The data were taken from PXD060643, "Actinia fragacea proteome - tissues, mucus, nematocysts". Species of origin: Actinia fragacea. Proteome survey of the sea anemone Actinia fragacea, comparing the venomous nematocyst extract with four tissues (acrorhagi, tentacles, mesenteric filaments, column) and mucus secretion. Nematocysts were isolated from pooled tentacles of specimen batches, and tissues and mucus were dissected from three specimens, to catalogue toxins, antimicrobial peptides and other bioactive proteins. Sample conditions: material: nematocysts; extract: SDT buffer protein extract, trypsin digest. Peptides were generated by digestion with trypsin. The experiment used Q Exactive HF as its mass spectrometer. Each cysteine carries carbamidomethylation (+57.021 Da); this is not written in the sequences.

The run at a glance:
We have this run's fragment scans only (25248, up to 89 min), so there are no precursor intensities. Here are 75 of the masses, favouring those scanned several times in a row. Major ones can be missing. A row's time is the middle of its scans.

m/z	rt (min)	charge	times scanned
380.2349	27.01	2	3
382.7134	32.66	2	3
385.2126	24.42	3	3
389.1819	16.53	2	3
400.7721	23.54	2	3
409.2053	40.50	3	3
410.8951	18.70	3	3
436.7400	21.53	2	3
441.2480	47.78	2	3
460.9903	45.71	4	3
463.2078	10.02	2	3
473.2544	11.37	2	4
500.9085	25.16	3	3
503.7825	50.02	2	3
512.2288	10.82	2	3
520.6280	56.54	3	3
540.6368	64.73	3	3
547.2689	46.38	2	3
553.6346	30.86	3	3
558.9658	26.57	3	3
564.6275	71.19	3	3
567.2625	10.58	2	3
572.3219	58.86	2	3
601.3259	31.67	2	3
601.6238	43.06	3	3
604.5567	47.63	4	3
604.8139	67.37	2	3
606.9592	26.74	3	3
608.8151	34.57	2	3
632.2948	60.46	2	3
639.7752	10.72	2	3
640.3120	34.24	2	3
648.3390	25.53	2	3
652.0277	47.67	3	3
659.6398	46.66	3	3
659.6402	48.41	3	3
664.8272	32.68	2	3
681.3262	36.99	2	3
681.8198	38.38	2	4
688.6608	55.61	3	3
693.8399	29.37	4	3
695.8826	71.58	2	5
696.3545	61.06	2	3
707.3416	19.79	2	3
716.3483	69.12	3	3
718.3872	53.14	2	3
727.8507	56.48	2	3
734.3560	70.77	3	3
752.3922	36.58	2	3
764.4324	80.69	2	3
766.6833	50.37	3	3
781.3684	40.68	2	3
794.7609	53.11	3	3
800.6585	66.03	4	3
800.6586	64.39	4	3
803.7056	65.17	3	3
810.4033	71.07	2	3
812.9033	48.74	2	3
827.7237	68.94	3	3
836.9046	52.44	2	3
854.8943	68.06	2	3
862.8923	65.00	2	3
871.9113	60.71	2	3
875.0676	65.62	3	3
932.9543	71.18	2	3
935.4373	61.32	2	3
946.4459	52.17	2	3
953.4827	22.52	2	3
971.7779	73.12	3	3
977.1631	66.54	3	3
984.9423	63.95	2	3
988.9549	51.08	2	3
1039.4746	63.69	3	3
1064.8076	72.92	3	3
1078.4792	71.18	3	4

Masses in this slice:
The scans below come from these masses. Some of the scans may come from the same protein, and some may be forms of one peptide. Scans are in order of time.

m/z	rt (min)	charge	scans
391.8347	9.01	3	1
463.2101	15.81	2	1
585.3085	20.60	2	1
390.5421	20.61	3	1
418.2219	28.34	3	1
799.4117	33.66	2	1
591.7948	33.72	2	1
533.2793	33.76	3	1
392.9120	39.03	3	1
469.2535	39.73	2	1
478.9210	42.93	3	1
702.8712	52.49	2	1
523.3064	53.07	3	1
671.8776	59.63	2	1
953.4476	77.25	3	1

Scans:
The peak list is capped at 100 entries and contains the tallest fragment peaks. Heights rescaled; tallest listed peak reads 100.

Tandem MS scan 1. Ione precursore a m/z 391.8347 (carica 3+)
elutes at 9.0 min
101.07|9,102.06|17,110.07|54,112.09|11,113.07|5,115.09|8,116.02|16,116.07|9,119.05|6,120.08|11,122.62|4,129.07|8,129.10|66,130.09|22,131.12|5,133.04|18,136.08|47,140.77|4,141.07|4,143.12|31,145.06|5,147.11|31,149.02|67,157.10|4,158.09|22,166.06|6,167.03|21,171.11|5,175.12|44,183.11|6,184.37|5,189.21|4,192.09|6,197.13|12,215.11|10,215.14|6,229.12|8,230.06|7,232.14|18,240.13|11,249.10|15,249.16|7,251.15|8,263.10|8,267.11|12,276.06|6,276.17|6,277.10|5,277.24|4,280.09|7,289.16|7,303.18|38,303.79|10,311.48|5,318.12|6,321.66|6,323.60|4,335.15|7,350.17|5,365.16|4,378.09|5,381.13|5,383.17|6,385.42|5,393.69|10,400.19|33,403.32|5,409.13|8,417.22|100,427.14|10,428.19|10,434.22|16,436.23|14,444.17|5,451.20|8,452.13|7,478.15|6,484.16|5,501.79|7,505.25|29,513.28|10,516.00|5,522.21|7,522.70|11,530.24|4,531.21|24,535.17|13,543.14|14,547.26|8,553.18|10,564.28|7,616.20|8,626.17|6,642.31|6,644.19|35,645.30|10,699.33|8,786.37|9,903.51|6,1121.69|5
Suggested sequence: EHCCGLNAGR
P(correct): 99%
Annotated peaks:
y_1 +R 175.12
y_2 +G 232.14
y_3 +A 303.18
y_4 +N 417.22
b_2 +EH 267.11
b_3 +C 427.14
b_5 +CG 644.19
y_1-NH3 158.09
y_2-NH3 215.11
y_4-NH3 400.19
y_5-NH3 513.28
b_2-H2O 249.10
b_3-H2O 409.13
a_1 102.06
a_5 616.20
CCG internal 378.09
Imm-H 110.07
Imm-R-NH3 112.09
Imm-C(cam) 133.04

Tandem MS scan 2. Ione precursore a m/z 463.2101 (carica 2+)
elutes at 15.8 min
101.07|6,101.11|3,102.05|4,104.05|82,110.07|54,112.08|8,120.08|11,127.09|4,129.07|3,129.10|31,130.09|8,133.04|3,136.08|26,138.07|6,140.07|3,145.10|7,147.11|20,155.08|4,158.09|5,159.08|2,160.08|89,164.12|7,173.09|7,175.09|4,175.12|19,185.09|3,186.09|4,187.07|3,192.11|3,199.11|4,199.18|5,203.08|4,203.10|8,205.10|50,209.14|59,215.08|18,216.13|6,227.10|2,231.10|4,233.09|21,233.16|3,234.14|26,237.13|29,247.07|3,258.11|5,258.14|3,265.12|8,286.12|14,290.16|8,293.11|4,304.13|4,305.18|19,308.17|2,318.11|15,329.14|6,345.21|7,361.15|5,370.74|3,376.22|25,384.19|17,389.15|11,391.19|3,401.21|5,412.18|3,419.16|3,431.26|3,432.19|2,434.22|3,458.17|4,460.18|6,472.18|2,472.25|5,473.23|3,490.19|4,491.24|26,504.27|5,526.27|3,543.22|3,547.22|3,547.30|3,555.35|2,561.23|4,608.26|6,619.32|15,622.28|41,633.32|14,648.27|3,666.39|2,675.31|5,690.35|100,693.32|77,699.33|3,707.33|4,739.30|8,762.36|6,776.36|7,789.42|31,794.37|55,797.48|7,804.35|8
Suggested sequence: MTAMDAASK
P(correct): 99%
Annotated peaks:
y_1 +K 147.11
y_2 +S 234.14
y_3 +A 305.18
y_4 +A 376.22
y_5 +D 491.24
y_6 +M 622.28
y_7 +A 693.32
y_8 +T 794.37
b_2 +MT 233.09
b_3 +A 304.13
y_1-H2O 129.10
y_1-NH3 130.09
y_2-H2O 216.13
y_5-H2O 473.23
y_7-H2O 675.31
y_8-H2O 776.36
b_2-H2O 215.08
b_3-H2O 286.12
a_2 205.10
DAA internal 258.11
AMD internal 318.11
AMDA internal 389.15
TAMD internal 419.16
Imm-K 101.11
Imm-M 104.05
Probable co-eluting peptide: HVAFAPER (2+, m/z 463.75): y_1 175.12, b_2 237.13, b_3 308.17, y_3 401.21, y_4 472.25, b_5 526.27, y_5 619.32, y_6 690.35, y_7 789.42

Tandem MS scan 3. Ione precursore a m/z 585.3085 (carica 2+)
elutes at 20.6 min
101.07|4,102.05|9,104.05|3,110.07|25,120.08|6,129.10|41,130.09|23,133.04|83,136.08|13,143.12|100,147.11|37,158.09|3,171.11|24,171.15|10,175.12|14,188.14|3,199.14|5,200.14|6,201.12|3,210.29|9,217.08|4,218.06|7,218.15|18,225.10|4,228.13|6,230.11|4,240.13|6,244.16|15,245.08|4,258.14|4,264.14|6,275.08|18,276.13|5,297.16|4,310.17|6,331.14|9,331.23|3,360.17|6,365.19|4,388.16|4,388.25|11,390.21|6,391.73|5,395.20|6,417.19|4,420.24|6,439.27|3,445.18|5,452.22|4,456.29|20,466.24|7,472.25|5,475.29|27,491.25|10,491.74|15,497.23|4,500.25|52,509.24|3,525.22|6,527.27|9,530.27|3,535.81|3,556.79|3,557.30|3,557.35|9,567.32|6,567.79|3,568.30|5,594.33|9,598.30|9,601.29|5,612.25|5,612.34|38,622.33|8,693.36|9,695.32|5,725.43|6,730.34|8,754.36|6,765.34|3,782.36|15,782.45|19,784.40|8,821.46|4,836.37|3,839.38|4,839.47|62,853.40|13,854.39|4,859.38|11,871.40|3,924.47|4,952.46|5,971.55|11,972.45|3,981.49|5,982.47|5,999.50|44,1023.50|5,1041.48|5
Suggested sequence: GLCGGIHSGLAK
P(correct): 99%
Annotated peaks:
y_1 +K 147.11
y_2 +A 218.15
y_3 +L 331.23
y_4 +G 388.25
y_5 +S 475.29
y_6 +H 612.34
y_7 +I 725.43
y_8 +G 782.45
y_8 2+ 391.73
y_9 +G 839.47
y_9 2+ 420.24
y_10 +C 999.50
y_10 2+ 500.25
y_11 2+ +L 556.79
b_2 +GL 171.11
b_3 +C 331.14
b_4 +G 388.16
b_5 +G 445.18
b_7 +IH 695.32
b_8 +S 782.36
b_9 +G 839.38
b_10 +L 952.46
b_11 +A 1023.50
y_1-H2O 129.10
y_1-NH3 130.09
y_2-H2O 200.14
y_2-NH3 201.12
y_6-H2O 594.33
y_9-H2O 821.46
y_10-H2O 981.49
y_10-NH3 982.47
y_10-H2O 2+ 491.25
y_10-NH3 2+ 491.74
a_2 143.12
a_4 360.17
a_5 417.19
a_8 754.36
a_10 924.47
CG internal 218.06
HS internal 225.10
GGI internal 228.13
SGL-H2O internal 240.13
SGL internal 258.14
CGG internal 275.08
GGIH internal 365.19
GIHS internal 395.20
Imm-H 110.07
Imm-C(cam) 133.04

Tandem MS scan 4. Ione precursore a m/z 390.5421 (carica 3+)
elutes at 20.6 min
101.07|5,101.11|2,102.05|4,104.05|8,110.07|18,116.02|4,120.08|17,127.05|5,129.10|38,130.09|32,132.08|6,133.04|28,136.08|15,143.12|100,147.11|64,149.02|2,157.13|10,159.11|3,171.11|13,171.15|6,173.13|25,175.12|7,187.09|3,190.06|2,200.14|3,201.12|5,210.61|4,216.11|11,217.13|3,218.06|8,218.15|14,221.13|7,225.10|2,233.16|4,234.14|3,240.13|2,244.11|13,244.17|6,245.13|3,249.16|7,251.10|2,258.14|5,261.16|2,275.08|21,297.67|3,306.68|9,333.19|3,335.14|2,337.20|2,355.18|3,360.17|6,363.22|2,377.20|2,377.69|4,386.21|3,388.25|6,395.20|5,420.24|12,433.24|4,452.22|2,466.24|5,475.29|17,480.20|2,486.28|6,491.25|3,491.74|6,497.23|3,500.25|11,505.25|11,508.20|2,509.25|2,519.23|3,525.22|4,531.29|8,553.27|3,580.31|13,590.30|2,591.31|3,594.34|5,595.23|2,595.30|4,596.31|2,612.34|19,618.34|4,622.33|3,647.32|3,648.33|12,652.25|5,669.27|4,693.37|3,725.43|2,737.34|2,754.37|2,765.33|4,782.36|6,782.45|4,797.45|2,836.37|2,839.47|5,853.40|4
Same neutral mass as scan 3, in a different charge state and at about the same time. Recurring here: scan 3's y_4, y_5, y_6, y_7, y_8, y_9, y_9 2+ and y_10 2+.
Suggested sequence: GLCGGIHSGLAK
P(correct): 99%
Annotated peaks:
y_1 +K 147.11
y_2 +A 218.15
y_4 +GL 388.25
y_5 +S 475.29
y_6 +H 612.34
y_6 2+ 306.68
y_7 +I 725.43
y_7 2+ 363.22
y_8 +G 782.45
y_9 +G 839.47
y_9 2+ 420.24
y_10 2+ +C 500.25
b_2 +GL 171.11
b_8 782.36
y_1-H2O 129.10
y_1-NH3 130.09
y_2-H2O 200.14
y_2-NH3 201.12
y_6-H2O 594.34
y_6-H2O 2+ 297.67
y_10-H2O 2+ 491.25
y_10-NH3 2+ 491.74
a_2 143.12
a_8 754.37
CG-CO internal 190.06
CG internal 218.06
HS internal 225.10
SGL-H2O internal 240.13
SGL internal 258.14
CGG internal 275.08
GIHS internal 395.20
Imm-K 101.11
Imm-H 110.07
Imm-C(cam) 133.04

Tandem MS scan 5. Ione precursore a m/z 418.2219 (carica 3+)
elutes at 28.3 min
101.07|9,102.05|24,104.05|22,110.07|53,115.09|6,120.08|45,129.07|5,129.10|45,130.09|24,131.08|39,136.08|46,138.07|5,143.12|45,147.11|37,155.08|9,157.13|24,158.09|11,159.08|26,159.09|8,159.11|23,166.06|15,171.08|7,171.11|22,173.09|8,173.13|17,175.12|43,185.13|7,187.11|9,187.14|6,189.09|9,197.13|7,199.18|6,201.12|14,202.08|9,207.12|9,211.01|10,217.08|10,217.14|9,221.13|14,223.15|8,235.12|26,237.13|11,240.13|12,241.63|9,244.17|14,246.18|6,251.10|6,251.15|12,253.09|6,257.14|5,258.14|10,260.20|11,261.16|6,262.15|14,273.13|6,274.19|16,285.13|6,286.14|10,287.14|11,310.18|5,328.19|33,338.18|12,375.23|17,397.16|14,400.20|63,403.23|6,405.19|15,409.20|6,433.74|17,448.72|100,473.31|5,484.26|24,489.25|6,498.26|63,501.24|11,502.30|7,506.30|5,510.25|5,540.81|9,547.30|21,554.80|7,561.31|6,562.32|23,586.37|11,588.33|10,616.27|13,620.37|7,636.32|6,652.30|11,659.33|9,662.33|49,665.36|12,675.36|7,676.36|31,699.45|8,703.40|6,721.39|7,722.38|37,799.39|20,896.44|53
Suggested sequence: VASVPHDLQMR
P(correct): 99%
Annotated peaks:
y_1 +R 175.12
y_4 +LQM 547.30
y_5 +D 662.33
y_6 +H 799.39
y_6 2+ 400.20
y_7 +P 896.44
y_7 2+ 448.72
y_8 2+ +V 498.26
b_2 +VA 171.11
b_3 +S 258.14
y_1-NH3 158.09
y_8-H2O 2+ 489.25
b_3-H2O 240.13
a_2 143.12
Imm-Q 101.07
Imm-M 104.05
Imm-H 110.07

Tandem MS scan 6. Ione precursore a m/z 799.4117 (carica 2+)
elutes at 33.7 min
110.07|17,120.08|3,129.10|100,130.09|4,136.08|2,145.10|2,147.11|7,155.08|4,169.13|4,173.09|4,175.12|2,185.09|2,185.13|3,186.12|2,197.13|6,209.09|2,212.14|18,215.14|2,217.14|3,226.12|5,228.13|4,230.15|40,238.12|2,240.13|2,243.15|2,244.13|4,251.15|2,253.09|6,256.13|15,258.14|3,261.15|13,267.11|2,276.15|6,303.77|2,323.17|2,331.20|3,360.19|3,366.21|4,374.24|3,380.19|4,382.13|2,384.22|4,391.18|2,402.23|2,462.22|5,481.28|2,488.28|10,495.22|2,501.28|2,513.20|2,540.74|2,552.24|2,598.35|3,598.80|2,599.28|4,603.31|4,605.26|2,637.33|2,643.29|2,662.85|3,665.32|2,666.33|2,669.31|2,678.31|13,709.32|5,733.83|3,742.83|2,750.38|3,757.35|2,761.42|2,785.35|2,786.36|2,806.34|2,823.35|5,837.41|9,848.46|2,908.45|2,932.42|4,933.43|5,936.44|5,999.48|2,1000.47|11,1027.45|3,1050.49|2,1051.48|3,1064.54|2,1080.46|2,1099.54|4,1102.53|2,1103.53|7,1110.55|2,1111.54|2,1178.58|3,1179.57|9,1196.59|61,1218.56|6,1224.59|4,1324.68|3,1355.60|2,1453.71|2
Suggested sequence: ATTKPVYSFDNLNK
P(correct): 99%
Annotated peaks:
y_1 +K 147.11
y_2 +N 261.15
y_3 +L 374.24
y_4 +N 488.28
y_5 +D 603.31
y_6 +F 750.38
y_7 +S 837.41
y_8 +Y 1000.47
y_9 +V 1099.54
y_10 +P 1196.59
y_10 2+ 598.80
y_11 +K 1324.68
y_11 2+ 662.85
b_2 +AT 173.09
b_4 +TK 402.23
b_6 +PV 598.35
b_7 +Y 761.42
b_8 +S 848.46
b_10 +FD 1110.55
b_11 +N 1224.59
y_1-H2O 129.10
y_1-NH3 130.09
y_2-H2O 243.15
y_2-NH3 244.13
y_10-H2O 1178.58
y_10-NH3 1179.57
b_2-H2O 155.08
b_3-H2O 256.13
b_4-H2O 384.22
b_5-H2O 481.28
a_2 145.10
TTK internal 331.20
PVY internal 360.19
YSFD internal 513.20
PVYSFD internal 709.32
Imm-F 120.08
Imm-Y 136.08
b_10 13C 1111.54

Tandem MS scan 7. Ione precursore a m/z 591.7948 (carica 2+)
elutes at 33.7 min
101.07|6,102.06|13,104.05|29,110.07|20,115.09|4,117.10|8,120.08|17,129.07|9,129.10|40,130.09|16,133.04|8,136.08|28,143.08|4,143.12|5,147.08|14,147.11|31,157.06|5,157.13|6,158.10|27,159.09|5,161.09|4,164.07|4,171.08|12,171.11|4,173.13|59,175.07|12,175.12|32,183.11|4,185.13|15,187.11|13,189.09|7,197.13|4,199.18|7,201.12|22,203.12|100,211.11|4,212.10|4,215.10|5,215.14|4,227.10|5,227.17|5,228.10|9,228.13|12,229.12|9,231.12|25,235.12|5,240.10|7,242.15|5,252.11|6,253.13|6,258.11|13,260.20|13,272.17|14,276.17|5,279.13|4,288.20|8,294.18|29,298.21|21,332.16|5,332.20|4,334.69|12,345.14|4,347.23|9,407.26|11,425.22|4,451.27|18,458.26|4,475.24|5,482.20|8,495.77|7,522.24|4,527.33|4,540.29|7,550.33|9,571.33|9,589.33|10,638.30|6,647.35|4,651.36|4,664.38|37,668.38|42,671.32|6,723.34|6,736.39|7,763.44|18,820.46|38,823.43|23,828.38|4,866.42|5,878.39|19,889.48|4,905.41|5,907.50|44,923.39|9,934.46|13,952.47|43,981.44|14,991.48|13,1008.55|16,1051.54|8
Suggested sequence: MVESFNQSLK
P(correct): 99%
Annotated peaks:
y_1 +K 147.11
y_2 +L 260.20
y_3 +S 347.23
y_5 +NQ 589.33
y_6 +F 736.39
y_7 +S 823.43
y_8 +E 952.47
y_9 +V 1051.54
b_2 +MV 231.12
b_8 923.39
y_1-H2O 129.10
y_1-NH3 130.09
y_4-NH3 458.26
y_8-H2O 934.46
a_2 203.12
a_3 332.16
Imm-Q 101.07
Imm-E 102.06
Imm-M 104.05
Imm-F 120.08

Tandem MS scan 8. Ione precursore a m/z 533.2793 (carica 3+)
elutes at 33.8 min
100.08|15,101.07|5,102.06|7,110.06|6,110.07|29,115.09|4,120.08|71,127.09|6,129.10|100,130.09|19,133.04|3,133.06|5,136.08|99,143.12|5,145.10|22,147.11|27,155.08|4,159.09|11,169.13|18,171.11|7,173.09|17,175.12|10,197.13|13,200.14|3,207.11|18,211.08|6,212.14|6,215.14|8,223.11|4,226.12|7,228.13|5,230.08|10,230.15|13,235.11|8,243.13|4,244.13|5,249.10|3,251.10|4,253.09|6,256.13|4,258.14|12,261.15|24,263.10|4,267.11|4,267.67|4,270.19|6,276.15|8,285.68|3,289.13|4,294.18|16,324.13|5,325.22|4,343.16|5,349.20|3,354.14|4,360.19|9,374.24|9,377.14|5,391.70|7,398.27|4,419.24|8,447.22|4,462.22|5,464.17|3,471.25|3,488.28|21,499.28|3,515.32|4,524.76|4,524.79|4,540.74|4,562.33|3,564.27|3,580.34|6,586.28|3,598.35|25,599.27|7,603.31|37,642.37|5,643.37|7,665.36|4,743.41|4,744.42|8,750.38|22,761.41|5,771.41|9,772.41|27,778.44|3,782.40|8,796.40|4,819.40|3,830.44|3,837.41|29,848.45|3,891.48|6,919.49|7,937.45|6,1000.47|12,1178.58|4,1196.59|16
Same neutral mass as scan 6, at another charge and at about the same time. The peaks in common include scan 6's y_2, y_3, y_4, y_5, y_6, y_7, y_8 and y_10.
Suggested sequence: ATTKPVYSFDNLNK
P(correct): 99%
Annotated peaks:
y_1 +K 147.11
y_2 +N 261.15
y_3 +L 374.24
y_4 +N 488.28
y_5 +D 603.31
y_6 +F 750.38
y_7 +S 837.41
y_8 +Y 1000.47
y_10 +PV 1196.59
b_2 +AT 173.09
b_5 +TKP 499.28
b_6 +V 598.35
b_7 +Y 761.41
b_8 +S 848.45
y_1-H2O 129.10
y_1-NH3 130.09
y_2-NH3 244.13
y_4-NH3 471.25
y_5-NH3 586.28
y_7-H2O 819.40
y_10-H2O 1178.58
b_2-H2O 155.08
b_3-H2O 256.13
b_6-H2O 580.34
b_7-H2O 743.41
b_8-H2O 830.44
a_2 145.10
PV-CO internal 169.13
PV internal 197.13
NL-CO internal 200.14
SF-CO internal 207.11
TK-H2O internal 212.14
YS-CO internal 223.11
NL internal 228.13
DN internal 230.08
TK internal 230.15
SF internal 235.11
YS internal 251.10
FD internal 263.10
KPV internal 325.22
DNL internal 343.16
PVY internal 360.19
FDN internal 377.14
PVYS internal 447.22
SFDN internal 464.17
Imm-F 120.08
Imm-Y 136.08

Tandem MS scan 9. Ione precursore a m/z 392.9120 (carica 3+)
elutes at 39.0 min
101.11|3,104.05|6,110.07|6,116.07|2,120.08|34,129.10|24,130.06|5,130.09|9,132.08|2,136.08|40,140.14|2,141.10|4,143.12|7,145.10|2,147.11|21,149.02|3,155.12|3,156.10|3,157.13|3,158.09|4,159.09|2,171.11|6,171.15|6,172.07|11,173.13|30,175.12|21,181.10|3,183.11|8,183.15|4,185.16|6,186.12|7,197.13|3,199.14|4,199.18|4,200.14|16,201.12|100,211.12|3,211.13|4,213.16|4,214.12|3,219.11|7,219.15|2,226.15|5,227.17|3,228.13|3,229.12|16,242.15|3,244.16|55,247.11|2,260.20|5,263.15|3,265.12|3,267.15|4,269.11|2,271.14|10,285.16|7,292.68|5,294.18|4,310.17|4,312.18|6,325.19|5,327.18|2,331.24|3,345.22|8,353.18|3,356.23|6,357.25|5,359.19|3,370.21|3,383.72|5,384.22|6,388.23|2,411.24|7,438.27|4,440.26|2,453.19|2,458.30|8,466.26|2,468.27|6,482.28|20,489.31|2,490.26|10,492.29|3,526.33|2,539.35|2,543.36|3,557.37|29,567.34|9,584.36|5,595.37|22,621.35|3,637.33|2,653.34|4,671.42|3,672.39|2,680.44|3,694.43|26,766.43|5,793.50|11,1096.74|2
Suggested sequence: LGNVVVLAVHR
P(correct): 99%
Annotated peaks:
y_1 +R 175.12
y_2 +H 312.18
y_3 +V 411.24
y_4 +A 482.28
y_5 +L 595.37
y_6 +V 694.43
y_7 +V 793.50
b_2 +LG 171.11
b_3 +N 285.16
b_4 +V 384.22
y_1-NH3 158.09
b_5-NH3 466.26
a_2 143.12
a_4 356.23
Imm-H 110.07

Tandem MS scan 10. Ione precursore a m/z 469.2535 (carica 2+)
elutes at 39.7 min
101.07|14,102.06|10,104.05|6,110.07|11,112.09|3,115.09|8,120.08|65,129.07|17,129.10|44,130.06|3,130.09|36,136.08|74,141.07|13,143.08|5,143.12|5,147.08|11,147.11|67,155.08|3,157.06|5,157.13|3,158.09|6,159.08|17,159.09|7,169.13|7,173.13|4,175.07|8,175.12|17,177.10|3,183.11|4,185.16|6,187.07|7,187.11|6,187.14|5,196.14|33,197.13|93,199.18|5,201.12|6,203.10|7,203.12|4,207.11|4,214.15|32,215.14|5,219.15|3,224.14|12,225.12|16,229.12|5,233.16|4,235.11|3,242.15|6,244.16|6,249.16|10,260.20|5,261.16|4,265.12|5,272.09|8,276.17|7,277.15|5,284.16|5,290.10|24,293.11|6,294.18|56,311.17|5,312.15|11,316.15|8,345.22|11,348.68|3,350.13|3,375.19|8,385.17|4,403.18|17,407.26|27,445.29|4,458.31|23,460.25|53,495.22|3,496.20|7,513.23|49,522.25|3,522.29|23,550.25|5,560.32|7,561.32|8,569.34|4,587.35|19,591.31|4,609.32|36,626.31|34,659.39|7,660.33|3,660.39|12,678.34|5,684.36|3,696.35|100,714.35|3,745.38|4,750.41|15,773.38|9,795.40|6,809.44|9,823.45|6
Suggested sequence: QLSSDLFK
P(correct): 99%
Annotated peaks:
y_1 +K 147.11
y_2 +F 294.18
y_3 +L 407.26
y_4 +D 522.29
y_5 +S 609.32
y_6 +S 696.35
y_6 2+ 348.68
y_7 +L 809.44
b_2 +QL 242.15
y_1-H2O 129.10
y_1-NH3 130.09
y_2-H2O 276.17
y_2-NH3 277.15
y_5-H2O 591.31
y_6-H2O 678.34
b_2-H2O 224.14
b_2-NH3 225.12
b_3-H2O 311.17
b_3-NH3 312.15
b_5-H2O 513.23
b_6-H2O 626.31
b_7-H2O 773.38
a_1 101.07
a_2 214.15
precursor-H2O 2+ 460.25
SS-CO internal 147.08
SS-H2O internal 157.06
LS-CO internal 173.13
SS internal 175.07
LS-H2O internal 183.11
LS internal 201.12
DL internal 229.12
LF-CO internal 233.16
LF internal 261.16
SSD-H2O internal 272.09
SSD internal 290.10
SDL internal 316.15
LSSD internal 403.18
Imm-F 120.08
Probable co-eluting peptide: DAYEIGIR (2+, m/z 468.74): y_1 175.12, b_2 187.07, y_3 345.22, b_3 350.13, y_4 458.31, y_5 587.35, y_6 750.41

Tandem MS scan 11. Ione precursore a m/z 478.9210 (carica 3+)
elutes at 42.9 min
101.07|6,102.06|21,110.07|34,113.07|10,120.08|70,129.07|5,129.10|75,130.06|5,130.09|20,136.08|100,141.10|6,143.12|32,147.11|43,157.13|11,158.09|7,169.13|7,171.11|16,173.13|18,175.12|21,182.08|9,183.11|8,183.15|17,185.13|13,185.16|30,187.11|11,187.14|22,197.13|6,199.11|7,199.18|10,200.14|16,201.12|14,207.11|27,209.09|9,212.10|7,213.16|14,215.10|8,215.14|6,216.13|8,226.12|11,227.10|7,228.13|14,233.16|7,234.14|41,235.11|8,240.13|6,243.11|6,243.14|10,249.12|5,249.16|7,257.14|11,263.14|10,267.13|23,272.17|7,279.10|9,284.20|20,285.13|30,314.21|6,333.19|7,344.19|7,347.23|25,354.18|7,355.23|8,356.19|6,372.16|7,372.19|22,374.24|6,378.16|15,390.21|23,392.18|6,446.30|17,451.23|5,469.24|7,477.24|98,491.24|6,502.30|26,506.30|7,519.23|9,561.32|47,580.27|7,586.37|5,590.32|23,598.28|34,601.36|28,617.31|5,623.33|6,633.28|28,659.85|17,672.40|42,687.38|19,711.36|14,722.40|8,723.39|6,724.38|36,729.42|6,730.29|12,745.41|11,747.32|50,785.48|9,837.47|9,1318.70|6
Suggested sequence: NKEPELYDVLSK
P(correct): 99%
Annotated peaks:
y_1 +K 147.11
y_2 +S 234.14
y_3 +L 347.23
y_4 +V 446.30
y_5 +D 561.32
y_6 +Y 724.38
y_7 +L 837.47
b_2 +NK 243.14
b_3 +E 372.19
b_4 +P 469.24
b_5 +E 598.28
b_6 +L 711.36
y_1-H2O 129.10
y_1-NH3 130.09
y_2-H2O 216.13
y_4-NH3 2+ 215.14
b_2-NH3 226.12
b_2-H2O 2+ 113.07
b_3-H2O 354.18
b_4-H2O 451.23
b_5-H2O 580.27
a_3 344.19
YDV internal 378.16
LYD internal 392.18
Imm-E 102.06
Imm-Y 136.08

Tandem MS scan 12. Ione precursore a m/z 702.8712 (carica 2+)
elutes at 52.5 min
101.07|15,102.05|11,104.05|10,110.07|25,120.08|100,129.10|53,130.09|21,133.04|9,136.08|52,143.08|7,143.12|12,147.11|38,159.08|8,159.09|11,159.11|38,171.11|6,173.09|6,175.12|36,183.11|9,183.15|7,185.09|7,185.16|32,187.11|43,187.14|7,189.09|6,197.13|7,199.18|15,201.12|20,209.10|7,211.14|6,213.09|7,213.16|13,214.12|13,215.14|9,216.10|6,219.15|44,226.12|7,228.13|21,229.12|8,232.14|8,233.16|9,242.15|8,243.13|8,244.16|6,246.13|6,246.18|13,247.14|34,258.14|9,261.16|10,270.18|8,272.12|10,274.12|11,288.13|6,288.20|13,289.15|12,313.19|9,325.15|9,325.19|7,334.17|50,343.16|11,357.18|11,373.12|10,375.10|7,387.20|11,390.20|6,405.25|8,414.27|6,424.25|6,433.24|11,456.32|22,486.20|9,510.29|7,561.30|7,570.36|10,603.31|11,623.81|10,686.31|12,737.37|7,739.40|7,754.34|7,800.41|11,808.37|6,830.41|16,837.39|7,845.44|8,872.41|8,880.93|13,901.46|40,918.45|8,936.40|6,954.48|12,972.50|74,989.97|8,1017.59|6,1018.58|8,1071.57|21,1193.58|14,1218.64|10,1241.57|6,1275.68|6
Suggested sequence: SVFVATDDNPLVK
P(correct): 99%
Annotated peaks:
y_1 +K 147.11
y_2 +V 246.18
y_4 +PL 456.32
y_5 +N 570.36
y_7 +DD 800.41
y_8 +T 901.46
y_9 +A 972.50
y_10 +V 1071.57
y_11 +F 1218.64
b_2 +SV 187.11
b_3 +F 334.17
b_4 +V 433.24
y_1-H2O 129.10
y_1-NH3 130.09
y_9-H2O 954.48
a_2 159.11
a_4 405.25
NPL internal 325.19
NPLV internal 424.25
Imm-F 120.08

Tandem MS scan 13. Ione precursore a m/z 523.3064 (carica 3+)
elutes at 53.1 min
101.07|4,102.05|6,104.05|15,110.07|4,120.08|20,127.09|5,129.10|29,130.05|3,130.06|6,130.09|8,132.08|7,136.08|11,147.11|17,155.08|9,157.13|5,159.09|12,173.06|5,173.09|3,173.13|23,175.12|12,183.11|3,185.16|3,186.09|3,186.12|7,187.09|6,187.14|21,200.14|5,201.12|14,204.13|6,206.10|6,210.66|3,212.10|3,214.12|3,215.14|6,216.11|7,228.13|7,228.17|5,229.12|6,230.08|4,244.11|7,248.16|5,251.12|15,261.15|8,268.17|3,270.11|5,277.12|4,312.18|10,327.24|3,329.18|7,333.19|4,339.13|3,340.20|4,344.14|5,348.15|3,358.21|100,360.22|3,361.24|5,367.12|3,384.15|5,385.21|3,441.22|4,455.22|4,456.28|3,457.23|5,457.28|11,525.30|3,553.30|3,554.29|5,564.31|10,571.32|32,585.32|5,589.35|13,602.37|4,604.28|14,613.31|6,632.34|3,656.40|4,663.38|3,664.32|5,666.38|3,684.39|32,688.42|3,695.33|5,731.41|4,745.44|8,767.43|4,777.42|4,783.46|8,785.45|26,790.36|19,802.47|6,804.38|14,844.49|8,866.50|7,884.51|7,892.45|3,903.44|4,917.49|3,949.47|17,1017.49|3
Suggested sequence: VKVEDLVTINVPGGK
P(correct): 99%
Annotated peaks:
y_1 +K 147.11
y_2 +G 204.13
y_3 +G 261.15
y_4 +P 358.21
y_5 +V 457.28
y_8 +TIN 785.45
b_2 +VK 228.17
b_3 +V 327.24
b_4 +E 456.28
b_6 +DL 684.39
b_7 +V 783.46
b_8 +T 884.51
y_1-H2O 129.10
y_1-NH3 130.09
y_2-H2O 186.12
y_4-H2O 340.20
b_5-H2O 553.30
b_6-H2O 666.38
b_8-H2O 866.50
a_6 656.40
PGG internal 212.10
TIN internal 329.18
VED internal 344.14
Imm-E 102.05
Probable co-eluting peptide: MFEAANIWYEHR (3+, m/z 522.91): y_1 175.12, y_2 312.18, y_3 441.22, y_4 604.28, y_5 790.36, y_6 903.44, y_7 1017.49

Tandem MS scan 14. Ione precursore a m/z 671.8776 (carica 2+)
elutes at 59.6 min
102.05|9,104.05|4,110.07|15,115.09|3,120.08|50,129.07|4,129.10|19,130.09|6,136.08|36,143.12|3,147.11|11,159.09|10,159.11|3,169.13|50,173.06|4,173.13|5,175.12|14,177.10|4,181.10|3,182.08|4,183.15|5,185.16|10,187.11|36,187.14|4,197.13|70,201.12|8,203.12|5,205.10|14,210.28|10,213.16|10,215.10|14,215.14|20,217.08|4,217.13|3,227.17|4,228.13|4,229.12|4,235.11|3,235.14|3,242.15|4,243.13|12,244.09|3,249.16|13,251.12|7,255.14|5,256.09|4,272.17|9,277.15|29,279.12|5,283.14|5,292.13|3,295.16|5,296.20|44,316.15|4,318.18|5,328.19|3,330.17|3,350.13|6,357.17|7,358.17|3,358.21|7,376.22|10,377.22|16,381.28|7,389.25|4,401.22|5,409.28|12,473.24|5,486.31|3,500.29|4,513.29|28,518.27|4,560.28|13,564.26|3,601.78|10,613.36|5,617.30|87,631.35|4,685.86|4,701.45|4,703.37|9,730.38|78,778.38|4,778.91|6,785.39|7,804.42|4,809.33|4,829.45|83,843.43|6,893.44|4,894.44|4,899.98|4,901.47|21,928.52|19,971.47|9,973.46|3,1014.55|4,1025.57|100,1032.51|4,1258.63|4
Suggested sequence: FGIPVVLGSSNPR
P(correct): 99%
Annotated peaks:
y_1 +R 175.12
y_2 +P 272.17
y_4 +SN 473.24
y_5 +S 560.28
y_6 +G 617.30
y_7 +L 730.38
y_8 +V 829.45
y_9 +V 928.52
y_10 +P 1025.57
y_10 2+ 513.29
b_2 +FG 205.10
b_3 +I 318.18
b_6 +PVV 613.36
y_2-NH3 255.14
a_2 177.10
PV-CO internal 169.13
VL-CO internal 185.16
PV internal 197.13
VL internal 213.16
PVV internal 296.20
IPVV internal 409.28
Imm-F 120.08

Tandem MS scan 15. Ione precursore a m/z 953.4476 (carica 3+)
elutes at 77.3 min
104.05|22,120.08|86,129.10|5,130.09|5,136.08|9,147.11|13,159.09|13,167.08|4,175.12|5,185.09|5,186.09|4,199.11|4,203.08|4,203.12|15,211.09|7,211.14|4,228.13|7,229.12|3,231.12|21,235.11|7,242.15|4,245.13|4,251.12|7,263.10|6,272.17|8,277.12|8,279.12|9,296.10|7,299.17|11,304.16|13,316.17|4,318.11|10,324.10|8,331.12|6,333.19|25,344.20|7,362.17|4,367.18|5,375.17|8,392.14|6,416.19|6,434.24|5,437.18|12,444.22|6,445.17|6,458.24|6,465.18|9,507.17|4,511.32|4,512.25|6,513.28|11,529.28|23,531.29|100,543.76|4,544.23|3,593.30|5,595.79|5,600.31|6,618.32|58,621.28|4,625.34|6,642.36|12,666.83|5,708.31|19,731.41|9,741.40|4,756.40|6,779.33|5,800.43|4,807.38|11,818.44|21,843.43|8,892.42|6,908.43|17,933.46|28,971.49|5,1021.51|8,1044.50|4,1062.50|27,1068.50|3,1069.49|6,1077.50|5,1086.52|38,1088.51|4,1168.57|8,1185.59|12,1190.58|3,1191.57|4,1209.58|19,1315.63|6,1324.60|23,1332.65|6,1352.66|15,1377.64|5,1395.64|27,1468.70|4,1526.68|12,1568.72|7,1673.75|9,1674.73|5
Suggested sequence: MVINALNSGADVFMADFEDSLSPTWK
P(correct): 99%
Annotated peaks:
y_1 +K 147.11
y_2 +W 333.19
y_3 +T 434.24
y_4 +P 531.29
y_5 +S 618.32
y_6 +L 731.41
y_7 +S 818.44
y_8 +D 933.46
y_9 +E 1062.50
y_10 +F 1209.58
y_11 +D 1324.60
y_12 +A 1395.64
y_13 +M 1526.68
y_14 +F 1673.75
b_2 +MV 231.12
b_3 +I 344.20
b_4 +N 458.24
b_5 +A 529.28
b_6 +L 642.36
b_7 +N 756.40
b_8 +S 843.43
b_10 +GA 971.49
b_11 +D 1086.52
b_12 +V 1185.59
b_13 +F 1332.65
y_1-H2O 129.10
y_1-NH3 130.09
y_2-NH3 316.17
y_4-H2O 513.28
y_5-H2O 600.31
y_7-H2O 800.43
y_9-H2O 1044.50
y_10-H2O 1191.57
y_12-H2O 1377.64
b_5-NH3 512.25
b_6-NH3 625.34
b_11-H2O 1068.50
b_11-NH3 1069.49
b_12-NH3 1168.57
b_13-NH3 1315.63
a_2 203.12
SP-H2O internal 167.08
SP internal 185.09
NA internal 186.09
PT internal 199.11
MA internal 203.08
IN internal 228.13
DF-CO internal 235.11
FM-CO internal 251.12
DF internal 263.10
FE internal 277.12
FM internal 279.12
INA internal 299.17
MAD internal 318.11
SGAD internal 331.12
DVF internal 362.17
DFE internal 392.14
FMAD internal 465.18
DFED internal 507.17
Imm-M 104.05
Imm-F 120.08
Imm-W 159.09

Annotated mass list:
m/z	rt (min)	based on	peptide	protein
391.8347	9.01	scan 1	EHCCGLNAGR	Malate synthase (A0A6P8J861)
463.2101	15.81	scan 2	MTAMDAASK	ATP synthase subunit gamma (A0A6P8IB12)
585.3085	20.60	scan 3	GLCGGIHSGLAK	ATP synthase subunit gamma (A0A6P8IB12)
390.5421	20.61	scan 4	GLCGGIHSGLAK	ATP synthase subunit gamma (A0A6P8IB12)
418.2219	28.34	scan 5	VASVPHDLQMR	Malate synthase (A0A6P8J861)
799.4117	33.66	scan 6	ATTKPVYSFDNLNK	ATP synthase subunit gamma (A0A6P8IB12)
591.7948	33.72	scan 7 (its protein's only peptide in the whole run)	MVESFNQSLK	Biogenesis of lysosome-related organelles complex 1 subunit 1 (A0A6P8I271) (rests on one peptide)
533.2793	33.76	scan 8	ATTKPVYSFDNLNK	ATP synthase subunit gamma (A0A6P8IB12)
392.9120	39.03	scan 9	LGNVVVLAVHR	Metalloreductase STEAP2-like (A0A6P8I5N0)
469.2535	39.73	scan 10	QLSSDLFK	Malate synthase (A0A6P8J861)
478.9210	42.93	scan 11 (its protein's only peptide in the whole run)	NKEPELYDVLSK	Gamma-butyrobetaine dioxygenase-like (A0A6P8ITZ2) (rests on one peptide)
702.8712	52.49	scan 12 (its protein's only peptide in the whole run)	SVFVATDDNPLVK	GDP-fucose protein O-fucosyltransferase 1 (A0A6P8HQV5) (rests on one peptide)
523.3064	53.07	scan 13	VKVEDLVTINVPGGK	Malate synthase (A0A6P8J861)
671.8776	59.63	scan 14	FGIPVVLGSSNPR	Metalloreductase STEAP2-like (A0A6P8I5N0)
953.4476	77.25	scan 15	MVINALNSGADVFMADFEDSLSPTWK	Malate synthase (A0A6P8J861)

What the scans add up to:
- Scans 1, 5, 10, 13 and 15: 5 peptides of Malate synthase (LOC116307235, A0A6P8J861, Actinia tenebrosa). These scans cover residues 139-149, 161-186, 326-335, 459-473 and 533-540 of its 593 residues.
- Scans 2, 3, 4, 6 and 8: 3 peptides of ATP synthase subunit gamma (LOC116297776, A0A6P8IB12, Actinia tenebrosa). These scans cover residues 100-111, 195-208 and 253-261 of its 296 residues.
- Scans 9 and 14: 2 peptides of Metalloreductase STEAP2-like (LOC116296415, A0A6P8I5N0, Actinia tenebrosa). These scans cover residues 41-53 and 75-85 of its 472 residues.